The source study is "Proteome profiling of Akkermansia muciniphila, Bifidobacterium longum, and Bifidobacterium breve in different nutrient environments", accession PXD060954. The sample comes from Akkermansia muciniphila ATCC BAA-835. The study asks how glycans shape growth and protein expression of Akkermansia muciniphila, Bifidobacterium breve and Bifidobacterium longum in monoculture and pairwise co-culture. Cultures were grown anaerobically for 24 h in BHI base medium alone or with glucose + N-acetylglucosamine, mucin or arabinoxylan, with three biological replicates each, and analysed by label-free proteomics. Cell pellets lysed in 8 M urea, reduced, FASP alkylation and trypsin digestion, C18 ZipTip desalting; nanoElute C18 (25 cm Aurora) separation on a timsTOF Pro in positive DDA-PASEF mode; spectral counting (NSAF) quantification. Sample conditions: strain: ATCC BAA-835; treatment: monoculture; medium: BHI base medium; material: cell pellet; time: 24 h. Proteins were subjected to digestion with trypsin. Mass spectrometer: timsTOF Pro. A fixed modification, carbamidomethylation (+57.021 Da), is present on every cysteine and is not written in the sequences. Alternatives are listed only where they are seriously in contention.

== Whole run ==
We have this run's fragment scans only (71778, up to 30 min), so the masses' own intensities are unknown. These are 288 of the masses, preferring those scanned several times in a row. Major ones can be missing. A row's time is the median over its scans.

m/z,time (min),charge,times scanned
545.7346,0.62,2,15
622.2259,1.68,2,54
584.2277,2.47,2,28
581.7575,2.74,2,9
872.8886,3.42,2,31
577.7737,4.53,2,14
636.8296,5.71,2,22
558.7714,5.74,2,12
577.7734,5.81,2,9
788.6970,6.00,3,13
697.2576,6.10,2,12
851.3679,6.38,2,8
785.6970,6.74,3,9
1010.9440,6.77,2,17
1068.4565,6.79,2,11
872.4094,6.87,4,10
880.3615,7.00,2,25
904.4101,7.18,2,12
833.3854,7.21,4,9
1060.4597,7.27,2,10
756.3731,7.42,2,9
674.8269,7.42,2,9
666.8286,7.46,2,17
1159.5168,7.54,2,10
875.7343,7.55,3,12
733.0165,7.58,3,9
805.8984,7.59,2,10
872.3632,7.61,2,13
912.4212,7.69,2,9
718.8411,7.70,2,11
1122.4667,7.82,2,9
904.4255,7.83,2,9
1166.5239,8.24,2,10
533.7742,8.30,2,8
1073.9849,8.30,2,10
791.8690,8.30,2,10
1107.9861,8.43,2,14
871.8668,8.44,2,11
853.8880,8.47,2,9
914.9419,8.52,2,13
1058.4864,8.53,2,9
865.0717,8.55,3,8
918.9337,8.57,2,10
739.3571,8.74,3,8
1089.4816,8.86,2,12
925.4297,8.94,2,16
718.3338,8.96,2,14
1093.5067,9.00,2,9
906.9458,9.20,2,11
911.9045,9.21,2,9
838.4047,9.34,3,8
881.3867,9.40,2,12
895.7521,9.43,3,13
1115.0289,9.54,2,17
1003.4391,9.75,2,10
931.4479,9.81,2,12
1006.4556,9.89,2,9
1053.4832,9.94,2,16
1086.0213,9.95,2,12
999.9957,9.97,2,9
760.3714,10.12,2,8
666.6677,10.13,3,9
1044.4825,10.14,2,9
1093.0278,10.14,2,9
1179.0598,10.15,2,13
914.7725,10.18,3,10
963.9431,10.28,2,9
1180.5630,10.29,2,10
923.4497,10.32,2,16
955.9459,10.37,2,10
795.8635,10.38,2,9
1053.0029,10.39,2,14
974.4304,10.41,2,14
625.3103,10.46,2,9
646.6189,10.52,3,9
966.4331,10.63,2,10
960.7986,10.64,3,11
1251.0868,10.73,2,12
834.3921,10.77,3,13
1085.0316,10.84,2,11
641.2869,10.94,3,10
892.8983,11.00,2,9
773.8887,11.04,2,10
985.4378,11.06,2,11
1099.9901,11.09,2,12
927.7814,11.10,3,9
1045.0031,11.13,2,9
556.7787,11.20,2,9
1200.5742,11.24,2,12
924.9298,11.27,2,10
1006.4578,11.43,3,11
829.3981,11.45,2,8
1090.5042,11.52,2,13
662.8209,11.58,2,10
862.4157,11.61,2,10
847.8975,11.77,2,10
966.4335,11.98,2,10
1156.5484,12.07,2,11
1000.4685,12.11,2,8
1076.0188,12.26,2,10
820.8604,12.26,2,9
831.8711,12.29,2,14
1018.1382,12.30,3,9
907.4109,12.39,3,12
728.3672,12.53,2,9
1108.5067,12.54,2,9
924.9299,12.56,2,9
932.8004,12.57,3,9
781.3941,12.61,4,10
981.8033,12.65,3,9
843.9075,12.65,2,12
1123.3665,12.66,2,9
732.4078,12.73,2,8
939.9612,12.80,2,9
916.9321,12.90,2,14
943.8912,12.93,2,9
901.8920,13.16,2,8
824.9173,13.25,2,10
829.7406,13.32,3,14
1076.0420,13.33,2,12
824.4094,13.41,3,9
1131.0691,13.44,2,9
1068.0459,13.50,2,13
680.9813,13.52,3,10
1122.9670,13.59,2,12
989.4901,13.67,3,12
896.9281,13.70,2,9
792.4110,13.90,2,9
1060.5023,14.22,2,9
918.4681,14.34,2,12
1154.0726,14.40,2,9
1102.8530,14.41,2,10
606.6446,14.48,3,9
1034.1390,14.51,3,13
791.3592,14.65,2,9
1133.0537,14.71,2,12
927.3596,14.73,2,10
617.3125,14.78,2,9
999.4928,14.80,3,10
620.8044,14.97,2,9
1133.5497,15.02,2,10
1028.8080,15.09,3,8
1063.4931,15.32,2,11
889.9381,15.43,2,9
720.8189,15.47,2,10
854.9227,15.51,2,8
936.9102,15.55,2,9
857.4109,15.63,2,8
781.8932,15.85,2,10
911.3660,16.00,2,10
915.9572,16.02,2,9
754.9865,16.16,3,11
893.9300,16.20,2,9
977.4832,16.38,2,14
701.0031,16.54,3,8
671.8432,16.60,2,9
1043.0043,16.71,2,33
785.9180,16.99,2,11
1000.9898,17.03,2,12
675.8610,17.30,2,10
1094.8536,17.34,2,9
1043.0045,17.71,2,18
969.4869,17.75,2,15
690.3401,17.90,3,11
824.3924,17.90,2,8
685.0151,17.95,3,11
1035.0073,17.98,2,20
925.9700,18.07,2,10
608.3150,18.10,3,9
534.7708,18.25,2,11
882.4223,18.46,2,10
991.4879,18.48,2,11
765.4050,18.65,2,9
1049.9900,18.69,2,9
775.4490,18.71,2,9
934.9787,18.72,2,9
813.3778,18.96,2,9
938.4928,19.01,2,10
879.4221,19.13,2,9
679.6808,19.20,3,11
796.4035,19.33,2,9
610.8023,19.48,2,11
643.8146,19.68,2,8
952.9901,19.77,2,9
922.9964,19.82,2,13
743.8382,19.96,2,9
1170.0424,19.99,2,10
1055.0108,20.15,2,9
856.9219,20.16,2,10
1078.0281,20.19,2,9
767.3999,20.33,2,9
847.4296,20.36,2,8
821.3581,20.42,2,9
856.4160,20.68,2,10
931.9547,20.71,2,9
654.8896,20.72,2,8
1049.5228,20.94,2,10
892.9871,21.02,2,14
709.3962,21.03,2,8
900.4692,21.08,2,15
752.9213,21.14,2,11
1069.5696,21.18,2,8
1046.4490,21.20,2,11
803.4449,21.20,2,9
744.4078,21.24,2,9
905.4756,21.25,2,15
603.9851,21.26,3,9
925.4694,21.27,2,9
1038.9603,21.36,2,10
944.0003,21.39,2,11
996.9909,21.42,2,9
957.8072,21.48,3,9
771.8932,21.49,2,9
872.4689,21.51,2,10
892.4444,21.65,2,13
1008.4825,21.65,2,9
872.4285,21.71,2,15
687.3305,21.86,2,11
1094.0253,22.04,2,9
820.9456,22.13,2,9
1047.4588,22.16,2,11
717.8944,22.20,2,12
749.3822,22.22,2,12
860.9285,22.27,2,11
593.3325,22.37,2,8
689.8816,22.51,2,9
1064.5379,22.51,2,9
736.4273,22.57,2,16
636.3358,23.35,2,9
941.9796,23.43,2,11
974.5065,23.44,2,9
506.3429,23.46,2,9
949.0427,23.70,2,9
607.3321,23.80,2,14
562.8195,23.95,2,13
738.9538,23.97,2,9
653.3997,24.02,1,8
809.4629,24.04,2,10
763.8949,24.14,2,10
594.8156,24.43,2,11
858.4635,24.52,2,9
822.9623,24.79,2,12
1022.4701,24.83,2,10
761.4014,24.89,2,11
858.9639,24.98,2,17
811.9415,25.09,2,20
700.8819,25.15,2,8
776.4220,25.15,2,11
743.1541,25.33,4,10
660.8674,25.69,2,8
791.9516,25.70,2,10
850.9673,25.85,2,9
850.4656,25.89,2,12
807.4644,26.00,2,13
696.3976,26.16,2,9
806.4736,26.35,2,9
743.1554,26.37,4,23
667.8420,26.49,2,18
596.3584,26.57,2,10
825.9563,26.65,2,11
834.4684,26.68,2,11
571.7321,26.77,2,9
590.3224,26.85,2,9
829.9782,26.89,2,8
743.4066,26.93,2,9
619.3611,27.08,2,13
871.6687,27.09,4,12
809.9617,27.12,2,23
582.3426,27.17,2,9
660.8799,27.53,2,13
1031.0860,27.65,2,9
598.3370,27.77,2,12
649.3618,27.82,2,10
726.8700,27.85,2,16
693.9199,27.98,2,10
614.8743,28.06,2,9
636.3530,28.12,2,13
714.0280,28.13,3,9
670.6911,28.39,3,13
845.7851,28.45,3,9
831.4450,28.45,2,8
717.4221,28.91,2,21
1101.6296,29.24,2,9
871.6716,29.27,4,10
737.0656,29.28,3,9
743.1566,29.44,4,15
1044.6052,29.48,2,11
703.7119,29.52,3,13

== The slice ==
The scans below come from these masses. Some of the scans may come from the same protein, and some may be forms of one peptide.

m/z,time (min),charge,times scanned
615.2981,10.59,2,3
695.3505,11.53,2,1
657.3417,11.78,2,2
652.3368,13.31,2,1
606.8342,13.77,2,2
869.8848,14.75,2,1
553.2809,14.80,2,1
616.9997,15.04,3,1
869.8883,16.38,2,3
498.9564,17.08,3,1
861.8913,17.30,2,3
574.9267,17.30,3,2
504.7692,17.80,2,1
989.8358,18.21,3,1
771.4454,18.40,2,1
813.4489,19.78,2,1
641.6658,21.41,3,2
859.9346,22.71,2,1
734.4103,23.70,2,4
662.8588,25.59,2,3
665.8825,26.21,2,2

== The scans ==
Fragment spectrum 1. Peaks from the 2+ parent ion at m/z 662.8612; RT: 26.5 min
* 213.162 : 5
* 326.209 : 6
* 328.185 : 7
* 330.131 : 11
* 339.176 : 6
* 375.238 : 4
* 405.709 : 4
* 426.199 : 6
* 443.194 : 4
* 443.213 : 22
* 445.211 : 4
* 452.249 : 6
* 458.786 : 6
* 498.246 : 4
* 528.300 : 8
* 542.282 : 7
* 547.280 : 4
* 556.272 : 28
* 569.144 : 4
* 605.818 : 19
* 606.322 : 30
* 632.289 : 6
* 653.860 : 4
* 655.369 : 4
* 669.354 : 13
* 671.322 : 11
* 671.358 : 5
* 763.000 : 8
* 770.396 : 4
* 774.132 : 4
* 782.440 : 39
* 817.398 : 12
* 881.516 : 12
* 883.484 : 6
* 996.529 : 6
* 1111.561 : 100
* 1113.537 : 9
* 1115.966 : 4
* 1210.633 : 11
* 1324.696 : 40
Interpretation: no peptide assigned

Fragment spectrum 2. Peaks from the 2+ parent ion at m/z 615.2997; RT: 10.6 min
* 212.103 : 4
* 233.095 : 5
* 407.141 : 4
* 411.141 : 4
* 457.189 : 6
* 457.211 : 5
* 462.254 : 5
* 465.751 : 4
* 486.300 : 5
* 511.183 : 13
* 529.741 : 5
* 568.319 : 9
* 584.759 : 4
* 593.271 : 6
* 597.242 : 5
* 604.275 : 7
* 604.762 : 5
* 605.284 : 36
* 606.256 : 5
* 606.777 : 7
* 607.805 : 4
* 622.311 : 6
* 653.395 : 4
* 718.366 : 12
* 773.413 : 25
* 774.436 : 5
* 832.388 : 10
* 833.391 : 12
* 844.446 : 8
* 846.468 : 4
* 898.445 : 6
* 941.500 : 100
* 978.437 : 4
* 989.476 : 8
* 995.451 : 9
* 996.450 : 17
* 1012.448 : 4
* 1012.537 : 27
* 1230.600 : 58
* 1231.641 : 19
Interpretation: GCAPAGTETPLR
Confidence: 0.90
Lower-ranked matches: none
Protein: Efflux transporter, RND family, MFP subunit (Amuc_1939, B2UNN6)
Fragment ions:
- 486.300: y4
- 773.413: y7
- 844.446: y8
- 941.500: y9
- 1012.537: y10
- 457.189: b5
- 462.254: y9-H2O²⁺
- 597.242: b7-H2O
- 606.777: prec-NH3²⁺

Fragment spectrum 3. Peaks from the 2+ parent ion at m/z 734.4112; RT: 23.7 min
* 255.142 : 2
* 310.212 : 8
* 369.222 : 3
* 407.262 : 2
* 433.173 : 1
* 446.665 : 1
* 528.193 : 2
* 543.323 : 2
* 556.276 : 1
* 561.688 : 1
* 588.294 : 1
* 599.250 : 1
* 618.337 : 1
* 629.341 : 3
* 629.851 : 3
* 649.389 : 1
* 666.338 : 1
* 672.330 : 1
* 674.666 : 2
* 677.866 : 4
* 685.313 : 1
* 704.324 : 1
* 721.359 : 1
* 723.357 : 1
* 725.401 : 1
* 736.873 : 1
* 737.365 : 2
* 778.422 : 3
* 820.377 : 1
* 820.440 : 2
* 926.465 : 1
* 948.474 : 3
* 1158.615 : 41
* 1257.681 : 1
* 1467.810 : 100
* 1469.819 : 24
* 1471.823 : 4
Interpretation: IPVPLEEFSALPR
Confidence: 0.99
Lower-ranked matches: none
Protein: Efflux transporter, RND family, MFP subunit (Amuc_1939, B2UNN6)
Fragment ions:
- 543.323: y5
- 948.474: y8
- 1158.615: y10
- 1257.681: y11
- 629.341: y11²⁺
- 677.866: y12²⁺
- 310.212: b3
- 407.262: b4
- 649.389: b6
- 778.422: b7
- 255.142: y2-NH3
- 725.401: prec-H2O²⁺
- 1467.810: prec

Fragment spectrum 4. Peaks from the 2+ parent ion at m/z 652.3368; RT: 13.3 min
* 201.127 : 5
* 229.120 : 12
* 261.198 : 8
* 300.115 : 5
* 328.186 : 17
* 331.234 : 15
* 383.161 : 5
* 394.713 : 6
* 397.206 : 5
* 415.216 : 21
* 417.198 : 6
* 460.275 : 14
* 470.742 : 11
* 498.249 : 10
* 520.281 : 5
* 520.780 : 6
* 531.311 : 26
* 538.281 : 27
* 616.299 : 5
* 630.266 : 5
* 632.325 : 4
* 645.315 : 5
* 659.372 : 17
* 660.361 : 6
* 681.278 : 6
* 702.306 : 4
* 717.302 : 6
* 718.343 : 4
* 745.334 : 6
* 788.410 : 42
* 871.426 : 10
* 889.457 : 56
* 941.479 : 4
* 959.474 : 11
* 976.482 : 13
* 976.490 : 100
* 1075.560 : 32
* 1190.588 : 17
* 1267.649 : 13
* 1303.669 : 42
Interpretation: LDVSTEQAEALK
Confidence: 0.99
Lower-ranked matches: none
Protein: Efflux transporter, RND family, MFP subunit (Amuc_1939, B2UNN6)
Fragment ions:
- 331.234: y3
- 460.275: y4
- 531.311: y5
- 659.372: y6
- 788.410: y7
- 394.713: y7²⁺
- 889.457: y8
- 976.490: y9
- 1075.560: y10
- 538.281: y10²⁺
- 1190.588: y11
- 229.120: b2
- 328.186: b3
- 415.216: b4
- 645.315: b6
- 959.474: y9-NH3
- 397.206: b4-H2O
- 498.249: b5-H2O
- 201.127: a2
- 1303.669: prec
- 417.198: int. VSTE

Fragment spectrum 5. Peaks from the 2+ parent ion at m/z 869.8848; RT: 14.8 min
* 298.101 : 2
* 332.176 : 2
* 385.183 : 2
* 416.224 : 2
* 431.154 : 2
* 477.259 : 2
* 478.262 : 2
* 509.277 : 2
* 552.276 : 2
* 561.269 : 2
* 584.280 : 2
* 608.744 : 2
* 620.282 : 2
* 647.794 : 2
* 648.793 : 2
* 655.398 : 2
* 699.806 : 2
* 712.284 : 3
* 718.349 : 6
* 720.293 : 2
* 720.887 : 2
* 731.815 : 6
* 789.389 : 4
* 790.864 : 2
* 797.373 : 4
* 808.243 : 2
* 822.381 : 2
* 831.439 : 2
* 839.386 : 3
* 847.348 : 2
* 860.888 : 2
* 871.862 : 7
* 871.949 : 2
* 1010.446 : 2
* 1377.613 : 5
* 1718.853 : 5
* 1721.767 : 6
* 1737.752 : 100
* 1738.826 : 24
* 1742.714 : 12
Interpretation: MWQEHLYNM[+15.9949]DSLR
Confidence: 0.55
Lower-ranked matches: M[+15.9949]WQEHLYNMDSLR (prob. 0.05)
Positional isomers that this scan does not fully resolve.
Protein: Protein translocase subunit SecA (secA, B2UPV6), if the peptide is right
Fragment ions (first sequence):
- 712.284: b5
- 620.282: y5-NH3
- 1010.446: y8-NH3
- 860.888: prec-H2O²⁺

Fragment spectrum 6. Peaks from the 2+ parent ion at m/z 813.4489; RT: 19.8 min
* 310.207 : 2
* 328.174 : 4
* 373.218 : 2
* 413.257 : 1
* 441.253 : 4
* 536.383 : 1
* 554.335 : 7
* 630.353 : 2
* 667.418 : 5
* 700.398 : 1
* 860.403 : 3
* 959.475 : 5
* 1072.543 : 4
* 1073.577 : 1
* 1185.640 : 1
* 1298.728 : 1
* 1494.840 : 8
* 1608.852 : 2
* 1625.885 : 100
Interpretation: MPVLLIVDDEKPTR
Confidence: 0.99
Lower-ranked matches: none
Protein: Two component, sigma54 specific, transcriptional regulator, Fis family (Amuc_0312, B2UMU8)
Fragment ions:
- 373.218: y3
- 630.353: y5
- 860.403: y7
- 959.475: y8
- 1185.640: y10
- 1298.728: y11
- 1494.840: y13
- 441.253: b4
- 554.335: b5
- 667.418: b6
- 413.257: a4
- 1625.885: prec

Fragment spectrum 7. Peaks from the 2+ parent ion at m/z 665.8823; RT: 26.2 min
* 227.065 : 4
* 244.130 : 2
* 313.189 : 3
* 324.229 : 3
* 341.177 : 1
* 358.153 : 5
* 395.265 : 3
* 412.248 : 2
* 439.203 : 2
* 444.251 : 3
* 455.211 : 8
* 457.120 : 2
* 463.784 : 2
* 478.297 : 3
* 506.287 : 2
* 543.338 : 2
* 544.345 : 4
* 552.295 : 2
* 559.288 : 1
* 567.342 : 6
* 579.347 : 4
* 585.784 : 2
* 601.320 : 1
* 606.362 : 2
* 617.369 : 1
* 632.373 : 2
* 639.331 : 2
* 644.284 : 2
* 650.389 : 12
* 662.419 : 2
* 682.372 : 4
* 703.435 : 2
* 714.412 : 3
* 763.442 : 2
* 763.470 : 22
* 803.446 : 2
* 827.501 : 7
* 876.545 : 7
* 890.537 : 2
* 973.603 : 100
Interpretation: EDIPLLATAFLK
Confidence: 0.99
Lower-ranked matches: none
Protein: Two component, sigma54 specific, transcriptional regulator, Fis family (Amuc_0312, B2UMU8)
Fragment ions:
- 478.297: y4
- 579.347: y5
- 650.389: y6
- 763.470: y7
- 876.545: y8
- 973.603: y9
- 358.153: b3
- 455.211: b4
- 632.373: y6-H2O
- 227.065: b2-H2O
- 244.130: int. ATA
- 324.229: int. IPL
- 395.265: int. PLLA

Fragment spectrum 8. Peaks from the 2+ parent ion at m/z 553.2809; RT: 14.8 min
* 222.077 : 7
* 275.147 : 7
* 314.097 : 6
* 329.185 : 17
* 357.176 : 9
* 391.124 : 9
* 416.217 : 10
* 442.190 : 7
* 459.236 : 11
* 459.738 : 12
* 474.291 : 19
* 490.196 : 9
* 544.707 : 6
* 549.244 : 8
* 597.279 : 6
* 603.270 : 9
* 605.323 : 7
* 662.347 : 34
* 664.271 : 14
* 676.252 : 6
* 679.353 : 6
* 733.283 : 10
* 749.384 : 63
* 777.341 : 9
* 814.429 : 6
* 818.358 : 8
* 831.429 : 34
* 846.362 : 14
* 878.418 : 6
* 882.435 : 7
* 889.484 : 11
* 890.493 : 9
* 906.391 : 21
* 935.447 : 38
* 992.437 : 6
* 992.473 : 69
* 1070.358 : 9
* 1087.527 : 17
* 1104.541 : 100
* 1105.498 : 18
Interpretation: LGGESGMDVLK
Confidence: 0.99
Lower-ranked matches: none
Protein: Two component, sigma54 specific, transcriptional regulator, Fis family (Amuc_0312, B2UMU8)
Fragment ions:
- 474.291: y4
- 662.347: y6
- 749.384: y7
- 878.418: y8
- 935.447: y9
- 992.473: y10
- 357.176: b4
- 846.362: b9
- 391.124: int. SGMD

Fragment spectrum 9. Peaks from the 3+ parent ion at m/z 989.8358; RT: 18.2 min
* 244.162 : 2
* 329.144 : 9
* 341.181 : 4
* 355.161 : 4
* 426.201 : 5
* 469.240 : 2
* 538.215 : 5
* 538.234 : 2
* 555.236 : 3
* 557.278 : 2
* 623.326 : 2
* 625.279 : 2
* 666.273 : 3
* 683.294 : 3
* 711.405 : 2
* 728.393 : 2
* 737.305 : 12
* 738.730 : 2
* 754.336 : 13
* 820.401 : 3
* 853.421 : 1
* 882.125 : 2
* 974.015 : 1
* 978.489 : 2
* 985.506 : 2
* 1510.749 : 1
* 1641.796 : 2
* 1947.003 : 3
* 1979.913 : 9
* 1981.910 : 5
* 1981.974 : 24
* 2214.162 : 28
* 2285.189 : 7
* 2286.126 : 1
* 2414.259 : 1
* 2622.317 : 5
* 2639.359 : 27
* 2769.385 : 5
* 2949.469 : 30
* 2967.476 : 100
Interpretation: QAEPEQAPAVISDATTIGEGYKPAVAEPK
Confidence: 0.90
Lower-ranked matches: none
Protein: Protein translocase subunit SecA (secA, B2UPV6)
Fragment ions:
- 244.162: y2
- 711.405: y7
- 623.326: y12²⁺
- 1947.003: y19
- 974.015: y19²⁺
- 2214.162: y22
- 2285.189: y23
- 2639.359: y26
- 329.144: b3
- 426.201: b4
- 555.236: b5
- 683.294: b6
- 754.336: b7
- 2622.317: y26-NH3
- 538.215: b5-NH3
- 666.273: b6-NH3
- 737.305: b7-NH3
- 2967.476: prec
- 355.161: int. PEQ

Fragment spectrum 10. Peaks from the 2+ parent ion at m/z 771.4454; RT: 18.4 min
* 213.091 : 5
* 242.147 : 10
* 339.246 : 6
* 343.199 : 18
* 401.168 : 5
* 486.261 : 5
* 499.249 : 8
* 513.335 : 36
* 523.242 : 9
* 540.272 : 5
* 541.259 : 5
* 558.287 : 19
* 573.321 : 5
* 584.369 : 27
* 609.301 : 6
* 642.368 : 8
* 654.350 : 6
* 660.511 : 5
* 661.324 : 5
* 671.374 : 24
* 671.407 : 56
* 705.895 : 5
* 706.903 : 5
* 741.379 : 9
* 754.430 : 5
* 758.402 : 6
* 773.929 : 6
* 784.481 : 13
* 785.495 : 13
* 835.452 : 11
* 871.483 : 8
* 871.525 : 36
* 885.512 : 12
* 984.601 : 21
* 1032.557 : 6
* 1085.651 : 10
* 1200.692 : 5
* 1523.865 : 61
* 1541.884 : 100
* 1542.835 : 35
Interpretation: LQTNTLSISAPGIVK
Confidence: 0.99
Lower-ranked matches: none
Protein: Efflux transporter, RND family, MFP subunit (Amuc_1939, B2UNN6)
Fragment ions:
- 513.335: y5
- 584.369: y6
- 671.407: y7
- 784.481: y8
- 871.525: y9
- 984.601: y10
- 1085.651: y11
- 242.147: b2
- 343.199: b3
- 558.287: b5
- 671.374: b6
- 758.402: b7
- 871.483: b8
- 642.368: y13-NH3²⁺
- 705.895: y14-H2O²⁺
- 540.272: b5-H2O
- 541.259: b5-NH3
- 654.350: b6-NH3
- 741.379: b7-NH3
- 1541.884: prec

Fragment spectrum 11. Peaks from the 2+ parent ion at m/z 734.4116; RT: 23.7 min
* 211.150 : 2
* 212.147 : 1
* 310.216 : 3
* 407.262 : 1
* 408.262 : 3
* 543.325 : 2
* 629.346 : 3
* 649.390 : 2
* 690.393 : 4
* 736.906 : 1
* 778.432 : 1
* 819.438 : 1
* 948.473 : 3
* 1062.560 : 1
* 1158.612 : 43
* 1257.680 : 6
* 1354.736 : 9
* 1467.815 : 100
The same precursor as scan 3 and at about the same time. The peaks in common include that scan's b4, b6, b7, y5, y8, y10, y11 and y11²⁺.
Interpretation: IPVPLEEFSALPR
Confidence: 0.99
Lower-ranked matches: none
Protein: Efflux transporter, RND family, MFP subunit (Amuc_1939, B2UNN6)
Fragment ions:
- 543.325: y5
- 690.393: y6
- 819.438: y7
- 948.473: y8
- 1158.612: y10
- 1257.680: y11
- 629.346: y11²⁺
- 1354.736: y12
- 310.216: b3
- 407.262: b4
- 649.390: b6
- 778.432: b7
- 1467.815: prec

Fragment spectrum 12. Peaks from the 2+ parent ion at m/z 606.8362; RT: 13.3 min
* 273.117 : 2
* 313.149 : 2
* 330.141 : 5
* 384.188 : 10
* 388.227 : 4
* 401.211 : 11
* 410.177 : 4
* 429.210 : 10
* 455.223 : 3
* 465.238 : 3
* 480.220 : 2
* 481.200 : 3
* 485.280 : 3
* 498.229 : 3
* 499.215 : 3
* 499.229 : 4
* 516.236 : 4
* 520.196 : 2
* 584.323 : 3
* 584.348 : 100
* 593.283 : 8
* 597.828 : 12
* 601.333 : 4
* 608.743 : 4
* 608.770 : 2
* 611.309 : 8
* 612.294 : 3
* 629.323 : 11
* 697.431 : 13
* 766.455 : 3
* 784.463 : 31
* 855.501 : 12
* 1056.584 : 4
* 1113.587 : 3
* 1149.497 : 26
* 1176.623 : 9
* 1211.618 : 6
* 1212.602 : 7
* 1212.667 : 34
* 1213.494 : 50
Interpretation: VGSNASIPVNVR
Confidence: 0.99
Lower-ranked matches: none
Protein: Two component, sigma54 specific, transcriptional regulator, Fis family (Amuc_0312, B2UMU8)
Fragment ions:
- 388.227: y3
- 584.348: y5
- 697.431: y6
- 784.463: y7
- 855.501: y8
- 485.280: y9²⁺
- 1056.584: y10
- 1113.587: y11
- 429.210: b5
- 516.236: b6
- 629.323: b7
- 766.455: y7-H2O
- 498.229: b6-H2O
- 499.215: b6-NH3
- 611.309: b7-H2O
- 612.294: b7-NH3
- 401.211: a5
- 597.828: prec-H2O²⁺
- 1212.667: prec
- 273.117: int. SNA
- 330.141: int. GSNA

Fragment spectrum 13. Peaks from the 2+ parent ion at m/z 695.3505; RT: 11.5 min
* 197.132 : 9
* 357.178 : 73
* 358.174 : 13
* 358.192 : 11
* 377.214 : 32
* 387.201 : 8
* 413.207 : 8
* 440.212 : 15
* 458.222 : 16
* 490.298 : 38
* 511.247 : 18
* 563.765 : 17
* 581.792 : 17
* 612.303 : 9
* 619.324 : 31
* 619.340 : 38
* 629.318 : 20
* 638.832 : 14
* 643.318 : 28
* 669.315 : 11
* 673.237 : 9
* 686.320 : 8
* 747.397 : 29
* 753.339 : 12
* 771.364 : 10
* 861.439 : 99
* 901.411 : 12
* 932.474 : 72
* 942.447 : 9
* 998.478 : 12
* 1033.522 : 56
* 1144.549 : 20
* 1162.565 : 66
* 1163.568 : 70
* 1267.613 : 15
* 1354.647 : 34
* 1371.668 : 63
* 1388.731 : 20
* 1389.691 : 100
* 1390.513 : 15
Interpretation: NLETANQELTTR
Confidence: 0.99
Lower-ranked matches: none
Protein: Two component, sigma54 specific, transcriptional regulator, Fis family (Amuc_0312, B2UMU8)
Fragment ions:
- 377.214: y3
- 490.298: y4
- 619.340: y5
- 747.397: y6
- 861.439: y7
- 932.474: y8
- 1033.522: y9
- 1162.565: y10
- 581.792: y10²⁺
- 357.178: b3
- 458.222: b4
- 771.364: b7
- 1144.549: y10-H2O
- 629.318: y11-H2O²⁺
- 440.212: b4-H2O
- 511.247: b5-H2O
- 1389.691: prec
- 1163.568: y10 M+1

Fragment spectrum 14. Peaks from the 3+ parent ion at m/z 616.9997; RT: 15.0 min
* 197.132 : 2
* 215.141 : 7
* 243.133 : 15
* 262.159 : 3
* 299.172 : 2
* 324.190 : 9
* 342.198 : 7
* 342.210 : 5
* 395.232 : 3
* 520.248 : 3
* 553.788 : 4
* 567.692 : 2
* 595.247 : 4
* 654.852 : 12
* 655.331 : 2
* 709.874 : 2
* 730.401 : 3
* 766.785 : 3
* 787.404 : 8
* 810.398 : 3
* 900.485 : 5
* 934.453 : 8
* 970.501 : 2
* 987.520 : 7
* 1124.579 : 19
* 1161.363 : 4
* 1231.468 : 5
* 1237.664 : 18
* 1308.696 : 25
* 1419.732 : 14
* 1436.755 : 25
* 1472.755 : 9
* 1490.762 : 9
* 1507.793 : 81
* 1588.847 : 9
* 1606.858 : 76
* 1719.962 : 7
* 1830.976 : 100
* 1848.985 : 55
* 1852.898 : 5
Interpretation: ELVAQAIHSLSGRPENK
Confidence: 0.99
Lower-ranked matches: none
Protein: Two component, sigma54 specific, transcriptional regulator, Fis family (Amuc_0312, B2UMU8)
Fragment ions:
- 787.404: y7
- 900.485: y8
- 987.520: y9
- 1124.579: y10
- 1237.664: y11
- 1308.696: y12
- 654.852: y12²⁺
- 1436.755: y13
- 1507.793: y14
- 1606.858: y15
- 243.133: b2
- 342.198: b3
- 730.401: b14²⁺
- 1588.847: b15
- 970.501: y9-NH3
- 553.788: y10-H2O²⁺
- 1419.732: y13-NH3
- 709.874: y13-H2O²⁺
- 1490.762: y14-NH3
- 324.190: b3-H2O
- 395.232: b4-H2O
- 215.141: a2
- 1848.985: prec
- 299.172: int. VAQ

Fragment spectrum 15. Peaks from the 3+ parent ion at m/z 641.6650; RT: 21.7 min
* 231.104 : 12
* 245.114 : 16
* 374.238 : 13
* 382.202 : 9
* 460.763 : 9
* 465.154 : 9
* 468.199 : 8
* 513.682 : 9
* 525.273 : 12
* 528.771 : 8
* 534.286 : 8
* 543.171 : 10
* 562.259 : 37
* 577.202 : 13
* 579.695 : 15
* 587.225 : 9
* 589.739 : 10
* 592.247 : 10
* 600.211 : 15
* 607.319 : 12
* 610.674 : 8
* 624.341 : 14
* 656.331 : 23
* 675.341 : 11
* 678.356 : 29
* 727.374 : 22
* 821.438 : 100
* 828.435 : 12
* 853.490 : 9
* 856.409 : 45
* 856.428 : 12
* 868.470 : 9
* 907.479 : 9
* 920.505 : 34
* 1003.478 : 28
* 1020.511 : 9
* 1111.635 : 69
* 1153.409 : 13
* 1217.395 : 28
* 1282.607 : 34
Interpretation: unassigned

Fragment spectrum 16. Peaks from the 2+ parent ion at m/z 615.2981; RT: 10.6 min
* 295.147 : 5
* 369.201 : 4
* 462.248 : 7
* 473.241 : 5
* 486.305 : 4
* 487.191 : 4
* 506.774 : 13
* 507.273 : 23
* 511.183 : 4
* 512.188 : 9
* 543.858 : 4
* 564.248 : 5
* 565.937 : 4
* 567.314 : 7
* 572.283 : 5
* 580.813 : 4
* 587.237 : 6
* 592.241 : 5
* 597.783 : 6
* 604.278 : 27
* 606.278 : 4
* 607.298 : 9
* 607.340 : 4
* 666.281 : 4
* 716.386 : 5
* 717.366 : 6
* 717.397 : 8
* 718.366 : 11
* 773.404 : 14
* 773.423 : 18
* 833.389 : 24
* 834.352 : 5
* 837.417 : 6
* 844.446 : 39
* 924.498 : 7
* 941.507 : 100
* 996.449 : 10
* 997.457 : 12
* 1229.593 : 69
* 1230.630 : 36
Same precursor as scan 2 and at about the same time. Recurring here: that scan's y4, y7, y8 and y9.
Interpretation: GCAPAGTETPLR
Confidence: 0.99
Lower-ranked matches: none
Protein: Efflux transporter, RND family, MFP subunit (Amuc_1939, B2UNN6)
Fragment ions:
- 486.305: y4
- 716.386: y6
- 773.423: y7
- 844.446: y8
- 941.507: y9
- 506.774: y10²⁺
- 462.248: y9-H2O²⁺
- 1229.593: prec

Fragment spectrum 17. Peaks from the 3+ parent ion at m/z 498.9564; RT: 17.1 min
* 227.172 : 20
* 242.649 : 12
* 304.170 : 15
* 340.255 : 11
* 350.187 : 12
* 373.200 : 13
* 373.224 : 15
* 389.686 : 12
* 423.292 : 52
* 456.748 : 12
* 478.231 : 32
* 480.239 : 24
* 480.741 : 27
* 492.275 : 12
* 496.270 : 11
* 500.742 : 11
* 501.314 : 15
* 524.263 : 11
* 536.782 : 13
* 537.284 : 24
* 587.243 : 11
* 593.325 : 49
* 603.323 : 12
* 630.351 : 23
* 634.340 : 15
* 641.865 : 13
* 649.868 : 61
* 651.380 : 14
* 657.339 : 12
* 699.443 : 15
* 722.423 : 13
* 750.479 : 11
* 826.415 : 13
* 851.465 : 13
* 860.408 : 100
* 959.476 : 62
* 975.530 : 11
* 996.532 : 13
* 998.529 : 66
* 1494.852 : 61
Compared with scan 6, the neutral mass is about 131.04 Da lighter. Recurring here: that scan's y3, y5, y7 and y8. Shifted by that mass: scan 6's b5 to 423.292 (b4 here).
Interpretation: PVLLIVDDEKPTR
Confidence: 0.99
Lower-ranked matches: none
Protein: Two component, sigma54 specific, transcriptional regulator, Fis family (Amuc_0312, B2UMU8)
Fragment ions:
- 373.224: y3
- 501.314: y4
- 630.351: y5
- 373.200: y6²⁺
- 860.408: y7
- 959.476: y8
- 480.239: y8²⁺
- 536.782: y9²⁺
- 593.325: y10²⁺
- 649.868: y11²⁺
- 423.292: b4
- 750.479: b7
- 242.649: y4-NH3²⁺
- 1494.852: prec
- 480.741: y8²⁺ M+1

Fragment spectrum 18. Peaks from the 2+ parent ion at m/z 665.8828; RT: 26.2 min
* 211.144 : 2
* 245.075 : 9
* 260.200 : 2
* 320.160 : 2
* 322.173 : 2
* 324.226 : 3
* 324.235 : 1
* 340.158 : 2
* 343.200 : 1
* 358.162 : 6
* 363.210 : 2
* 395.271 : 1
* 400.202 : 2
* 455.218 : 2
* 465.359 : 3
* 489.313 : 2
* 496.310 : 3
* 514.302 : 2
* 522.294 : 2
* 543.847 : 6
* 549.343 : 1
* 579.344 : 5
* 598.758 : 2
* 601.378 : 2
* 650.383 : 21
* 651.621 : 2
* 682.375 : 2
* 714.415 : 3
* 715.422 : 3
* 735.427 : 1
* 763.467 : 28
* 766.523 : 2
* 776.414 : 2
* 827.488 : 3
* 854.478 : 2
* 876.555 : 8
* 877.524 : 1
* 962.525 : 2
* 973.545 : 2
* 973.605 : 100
Same precursor as scan 7 and at about the same time. Recurring here: scan 7's b3, b4, y5, y6, y7, y8 and y9.
Interpretation: EDIPLLATAFLK
Confidence: 0.99
Lower-ranked matches: none
Protein: Two component, sigma54 specific, transcriptional regulator, Fis family (Amuc_0312, B2UMU8)
Fragment ions:
- 260.200: y2
- 579.344: y5
- 650.383: y6
- 763.467: y7
- 876.555: y8
- 973.605: y9
- 543.847: y10²⁺
- 245.075: b2
- 358.162: b3
- 455.218: b4
- 211.144: int. IP
- 320.160: int. TAF
- 324.226: int. IPL
- 496.310: int. PLLAT

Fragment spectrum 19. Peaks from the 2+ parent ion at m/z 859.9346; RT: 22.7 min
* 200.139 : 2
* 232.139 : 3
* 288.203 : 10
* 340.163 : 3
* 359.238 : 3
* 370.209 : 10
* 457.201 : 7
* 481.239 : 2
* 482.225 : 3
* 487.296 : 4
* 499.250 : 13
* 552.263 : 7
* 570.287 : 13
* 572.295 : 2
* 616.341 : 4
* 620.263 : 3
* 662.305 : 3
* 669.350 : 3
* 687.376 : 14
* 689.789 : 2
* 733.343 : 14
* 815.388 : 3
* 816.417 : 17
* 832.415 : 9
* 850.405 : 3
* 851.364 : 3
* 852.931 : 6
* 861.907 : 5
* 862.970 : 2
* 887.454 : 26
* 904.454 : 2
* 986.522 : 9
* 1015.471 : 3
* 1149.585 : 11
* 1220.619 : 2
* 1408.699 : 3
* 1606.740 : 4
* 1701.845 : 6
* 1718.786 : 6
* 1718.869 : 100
Interpretation: LNAAEAYVAEAEQALR
Confidence: 0.99
Lower-ranked matches: none
Protein: Efflux transporter, RND family, MFP subunit (Amuc_1939, B2UNN6)
Fragment ions:
- 288.203: y2
- 359.238: y3
- 487.296: y4
- 616.341: y5
- 687.376: y6
- 816.417: y7
- 887.454: y8
- 986.522: y9
- 1149.585: y10
- 1220.619: y11
- 370.209: b4
- 499.250: b5
- 570.287: b6
- 733.343: b7
- 832.415: b8
- 481.239: b5-H2O
- 482.225: b5-NH3
- 815.388: b8-NH3
- 1015.471: b10-NH3
- 200.139: a2
- 1718.869: prec

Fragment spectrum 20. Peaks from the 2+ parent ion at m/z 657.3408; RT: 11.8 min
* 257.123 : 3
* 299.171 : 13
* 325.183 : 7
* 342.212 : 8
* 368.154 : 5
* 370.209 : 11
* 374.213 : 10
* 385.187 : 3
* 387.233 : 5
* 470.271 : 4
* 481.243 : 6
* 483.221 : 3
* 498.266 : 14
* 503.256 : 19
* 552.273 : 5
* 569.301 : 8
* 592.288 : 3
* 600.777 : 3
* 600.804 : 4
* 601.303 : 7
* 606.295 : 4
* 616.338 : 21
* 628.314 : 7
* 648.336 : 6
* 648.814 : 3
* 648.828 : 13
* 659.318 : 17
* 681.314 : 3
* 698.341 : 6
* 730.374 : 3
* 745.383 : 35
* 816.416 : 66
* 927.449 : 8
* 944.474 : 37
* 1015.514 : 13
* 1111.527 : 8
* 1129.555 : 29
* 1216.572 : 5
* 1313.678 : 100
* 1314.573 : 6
Interpretation: LANAQAELEQAR
Confidence: 0.99
Lower-ranked matches: none
Protein: Efflux transporter, RND family, MFP subunit (Amuc_1939, B2UNN6)
Fragment ions:
- 374.213: y3
- 503.256: y4
- 616.338: y5
- 745.383: y6
- 816.416: y7
- 944.474: y8
- 1015.514: y9
- 1129.555: y10
- 600.804: y11²⁺
- 299.171: b3
- 370.209: b4
- 498.266: b5
- 569.301: b6
- 698.341: b7
- 927.449: y8-NH3
- 592.288: y11-NH3²⁺
- 481.243: b5-NH3
- 552.273: b6-NH3
- 681.314: b7-NH3
- 342.212: a4
- 470.271: a5
- 648.336: prec-H2O²⁺
- 648.828: prec-NH3²⁺
- 1313.678: prec
- 257.123: int. ANA

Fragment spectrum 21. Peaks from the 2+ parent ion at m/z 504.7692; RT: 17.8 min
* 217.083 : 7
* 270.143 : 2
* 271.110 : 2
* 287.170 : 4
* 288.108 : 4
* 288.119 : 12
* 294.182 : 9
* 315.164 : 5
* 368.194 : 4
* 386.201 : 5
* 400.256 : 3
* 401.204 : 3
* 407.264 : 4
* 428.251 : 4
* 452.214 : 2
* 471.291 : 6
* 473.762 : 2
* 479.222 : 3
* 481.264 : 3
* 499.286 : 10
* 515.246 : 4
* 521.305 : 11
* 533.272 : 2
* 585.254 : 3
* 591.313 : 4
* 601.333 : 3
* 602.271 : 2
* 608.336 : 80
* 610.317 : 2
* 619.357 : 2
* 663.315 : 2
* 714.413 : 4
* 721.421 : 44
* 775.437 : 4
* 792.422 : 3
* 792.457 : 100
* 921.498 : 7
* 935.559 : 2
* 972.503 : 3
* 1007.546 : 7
Interpretation: SEAISNLFK
Confidence: 0.99
Lower-ranked matches: none
Protein: Protein translocase subunit SecA (secA, B2UPV6)
Fragment ions:
- 294.182: y2
- 407.264: y3
- 521.305: y4
- 608.336: y5
- 721.421: y6
- 792.457: y7
- 921.498: y8
- 217.083: b2
- 288.119: b3
- 401.204: b4
- 602.271: b6
- 591.313: y5-NH3
- 775.437: y7-NH3
- 585.254: b6-NH3
- 315.164: int. ISN
- 386.201: int. AISN
- 428.251: int. ISNL

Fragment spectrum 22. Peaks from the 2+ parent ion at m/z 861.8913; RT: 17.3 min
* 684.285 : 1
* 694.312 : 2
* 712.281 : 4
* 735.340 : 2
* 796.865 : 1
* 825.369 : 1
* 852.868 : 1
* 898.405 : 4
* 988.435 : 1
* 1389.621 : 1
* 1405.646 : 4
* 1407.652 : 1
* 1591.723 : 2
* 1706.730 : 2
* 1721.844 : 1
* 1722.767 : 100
Interpretation: MWQEHLYNMDSLR
Confidence: 0.90
Lower-ranked matches: none
Protein: Protein translocase subunit SecA (secA, B2UPV6)
Fragment ions:
- 735.340: y6
- 898.405: y7
- 1405.646: y11
- 1591.723: y12
- 712.281: b5
- 825.369: b6
- 988.435: b7
- 694.312: y11-H2O²⁺
- 684.285: a5
- 1722.767: prec

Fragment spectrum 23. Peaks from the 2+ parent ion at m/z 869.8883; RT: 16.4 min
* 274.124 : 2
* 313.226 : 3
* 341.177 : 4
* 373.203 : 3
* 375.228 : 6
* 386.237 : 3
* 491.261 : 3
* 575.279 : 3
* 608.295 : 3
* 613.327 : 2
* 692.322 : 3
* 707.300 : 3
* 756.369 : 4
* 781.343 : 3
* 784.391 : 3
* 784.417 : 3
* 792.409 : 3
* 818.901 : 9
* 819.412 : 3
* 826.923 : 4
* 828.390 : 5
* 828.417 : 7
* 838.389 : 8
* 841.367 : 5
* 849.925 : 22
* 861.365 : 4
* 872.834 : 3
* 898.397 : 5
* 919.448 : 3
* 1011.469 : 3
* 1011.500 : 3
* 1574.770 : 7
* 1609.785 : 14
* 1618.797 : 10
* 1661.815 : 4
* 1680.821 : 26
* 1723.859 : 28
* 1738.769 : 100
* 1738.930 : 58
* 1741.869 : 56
Interpretation: M[+15.9949]WQEHLYNMDSLR
Confidence: 0.90
Lower-ranked matches: none
Protein: Protein translocase subunit SecA (secA, B2UPV6)
Fragment ions:
- 375.228: y3
- 898.397: y7
- 1011.500: y8
- 841.367: b6
- 861.365: prec-NH3²⁺
- 1738.769: prec

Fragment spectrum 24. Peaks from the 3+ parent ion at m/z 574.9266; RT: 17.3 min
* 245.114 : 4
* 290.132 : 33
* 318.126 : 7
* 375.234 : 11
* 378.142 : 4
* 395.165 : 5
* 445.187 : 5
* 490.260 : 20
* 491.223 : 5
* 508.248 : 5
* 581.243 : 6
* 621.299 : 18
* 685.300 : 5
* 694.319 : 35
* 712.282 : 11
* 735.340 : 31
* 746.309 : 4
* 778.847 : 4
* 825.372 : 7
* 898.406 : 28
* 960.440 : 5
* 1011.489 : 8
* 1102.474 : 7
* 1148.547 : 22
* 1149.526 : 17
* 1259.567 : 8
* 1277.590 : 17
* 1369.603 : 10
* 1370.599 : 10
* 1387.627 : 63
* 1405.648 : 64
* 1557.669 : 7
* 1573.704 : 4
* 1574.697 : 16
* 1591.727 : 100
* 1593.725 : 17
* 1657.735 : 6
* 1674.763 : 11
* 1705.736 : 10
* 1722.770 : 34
The same neutral mass as scan 22, at another charge and at about the same time. Shared peaks include scan 22's b5, b6, y6, y7, y11 and y12.
Interpretation: MWQEHLYNMDSLR
Confidence: 0.99
Lower-ranked matches: none
Protein: Protein translocase subunit SecA (secA, B2UPV6)
Fragment ions:
- 375.234: y3
- 490.260: y4
- 621.299: y5
- 735.340: y6
- 898.406: y7
- 1011.489: y8
- 1148.547: y9
- 1277.590: y10
- 1405.648: y11
- 1591.727: y12
- 318.126: b2
- 712.282: b5
- 825.372: b6
- 1102.474: b8
- 1387.627: y11-H2O
- 694.319: y11-H2O²⁺
- 1573.704: y12-H2O
- 1574.697: y12-NH3
- 290.132: a2
- 1722.770: prec
- 395.165: int. QEH
- 508.248: int. QEHL
- 581.243: int. WQEH

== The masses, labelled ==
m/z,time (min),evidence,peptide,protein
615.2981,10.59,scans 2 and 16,GCAPAGTETPLR,"Efflux transporter, RND family, MFP subunit (B2UNN6)"
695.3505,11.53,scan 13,NLETANQELTTR,"Two component, sigma54 specific, transcriptional regulator, Fis family (B2UMU8)"
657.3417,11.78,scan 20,LANAQAELEQAR,"Efflux transporter, RND family, MFP subunit (B2UNN6)"
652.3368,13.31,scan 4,LDVSTEQAEALK,"Efflux transporter, RND family, MFP subunit (B2UNN6)"
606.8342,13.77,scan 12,VGSNASIPVNVR,"Two component, sigma54 specific, transcriptional regulator, Fis family (B2UMU8)"
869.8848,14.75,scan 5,MWQEHLYNM[+15.9949]DSLR (uncertain),"secA, if the peptide is right"
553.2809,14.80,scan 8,LGGESGMDVLK,"Two component, sigma54 specific, transcriptional regulator, Fis family (B2UMU8)"
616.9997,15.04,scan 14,ELVAQAIHSLSGRPENK,"Two component, sigma54 specific, transcriptional regulator, Fis family (B2UMU8)"
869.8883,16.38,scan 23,M[+15.9949]WQEHLYNMDSLR,secA
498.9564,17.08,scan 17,PVLLIVDDEKPTR,"Two component, sigma54 specific, transcriptional regulator, Fis family (B2UMU8)"
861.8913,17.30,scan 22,MWQEHLYNMDSLR,secA
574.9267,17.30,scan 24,MWQEHLYNMDSLR,secA
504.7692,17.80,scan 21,SEAISNLFK,secA
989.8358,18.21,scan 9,QAEPEQAPAVISDATTIGEGYKPAVAEPK,secA
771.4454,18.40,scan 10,LQTNTLSISAPGIVK,"Efflux transporter, RND family, MFP subunit (B2UNN6)"
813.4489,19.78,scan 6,MPVLLIVDDEKPTR,"Two component, sigma54 specific, transcriptional regulator, Fis family (B2UMU8)"
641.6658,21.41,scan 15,unlabelled,-
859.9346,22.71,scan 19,LNAAEAYVAEAEQALR,"Efflux transporter, RND family, MFP subunit (B2UNN6)"
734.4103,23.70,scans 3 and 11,IPVPLEEFSALPR,"Efflux transporter, RND family, MFP subunit (B2UNN6)"
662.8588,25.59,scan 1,unlabelled,-
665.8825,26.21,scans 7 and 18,EDIPLLATAFLK,"Two component, sigma54 specific, transcriptional regulator, Fis family (B2UMU8)"

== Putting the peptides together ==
- Scans 2, 3, 4, 10, 11, 16, 19 and 20: 6 peptides of Efflux transporter, RND family, MFP subunit (Amuc_1939, B2UNN6). These scans cover residues 44-70, 116-139, 171-186 and 228-240 of its 370 residues.
- Scans 6, 7, 8, 12, 13, 14, 17 and 18: 7 peptides of Two component, sigma54 specific, transcriptional regulator, Fis family (Amuc_0312, B2UMU8). These scans cover residues 3-16, 56-66, 122-133, 178-194, 267-278 and 319-330 of its 463 residues.
- Scans 9, 21, 22, 23 and 24: 3 peptides of Protein translocase subunit SecA (secA, B2UPV6). These scans cover residues 916-928, 962-970 and 1032-1060 of its 1117 residues. Scan 5 may belong here too.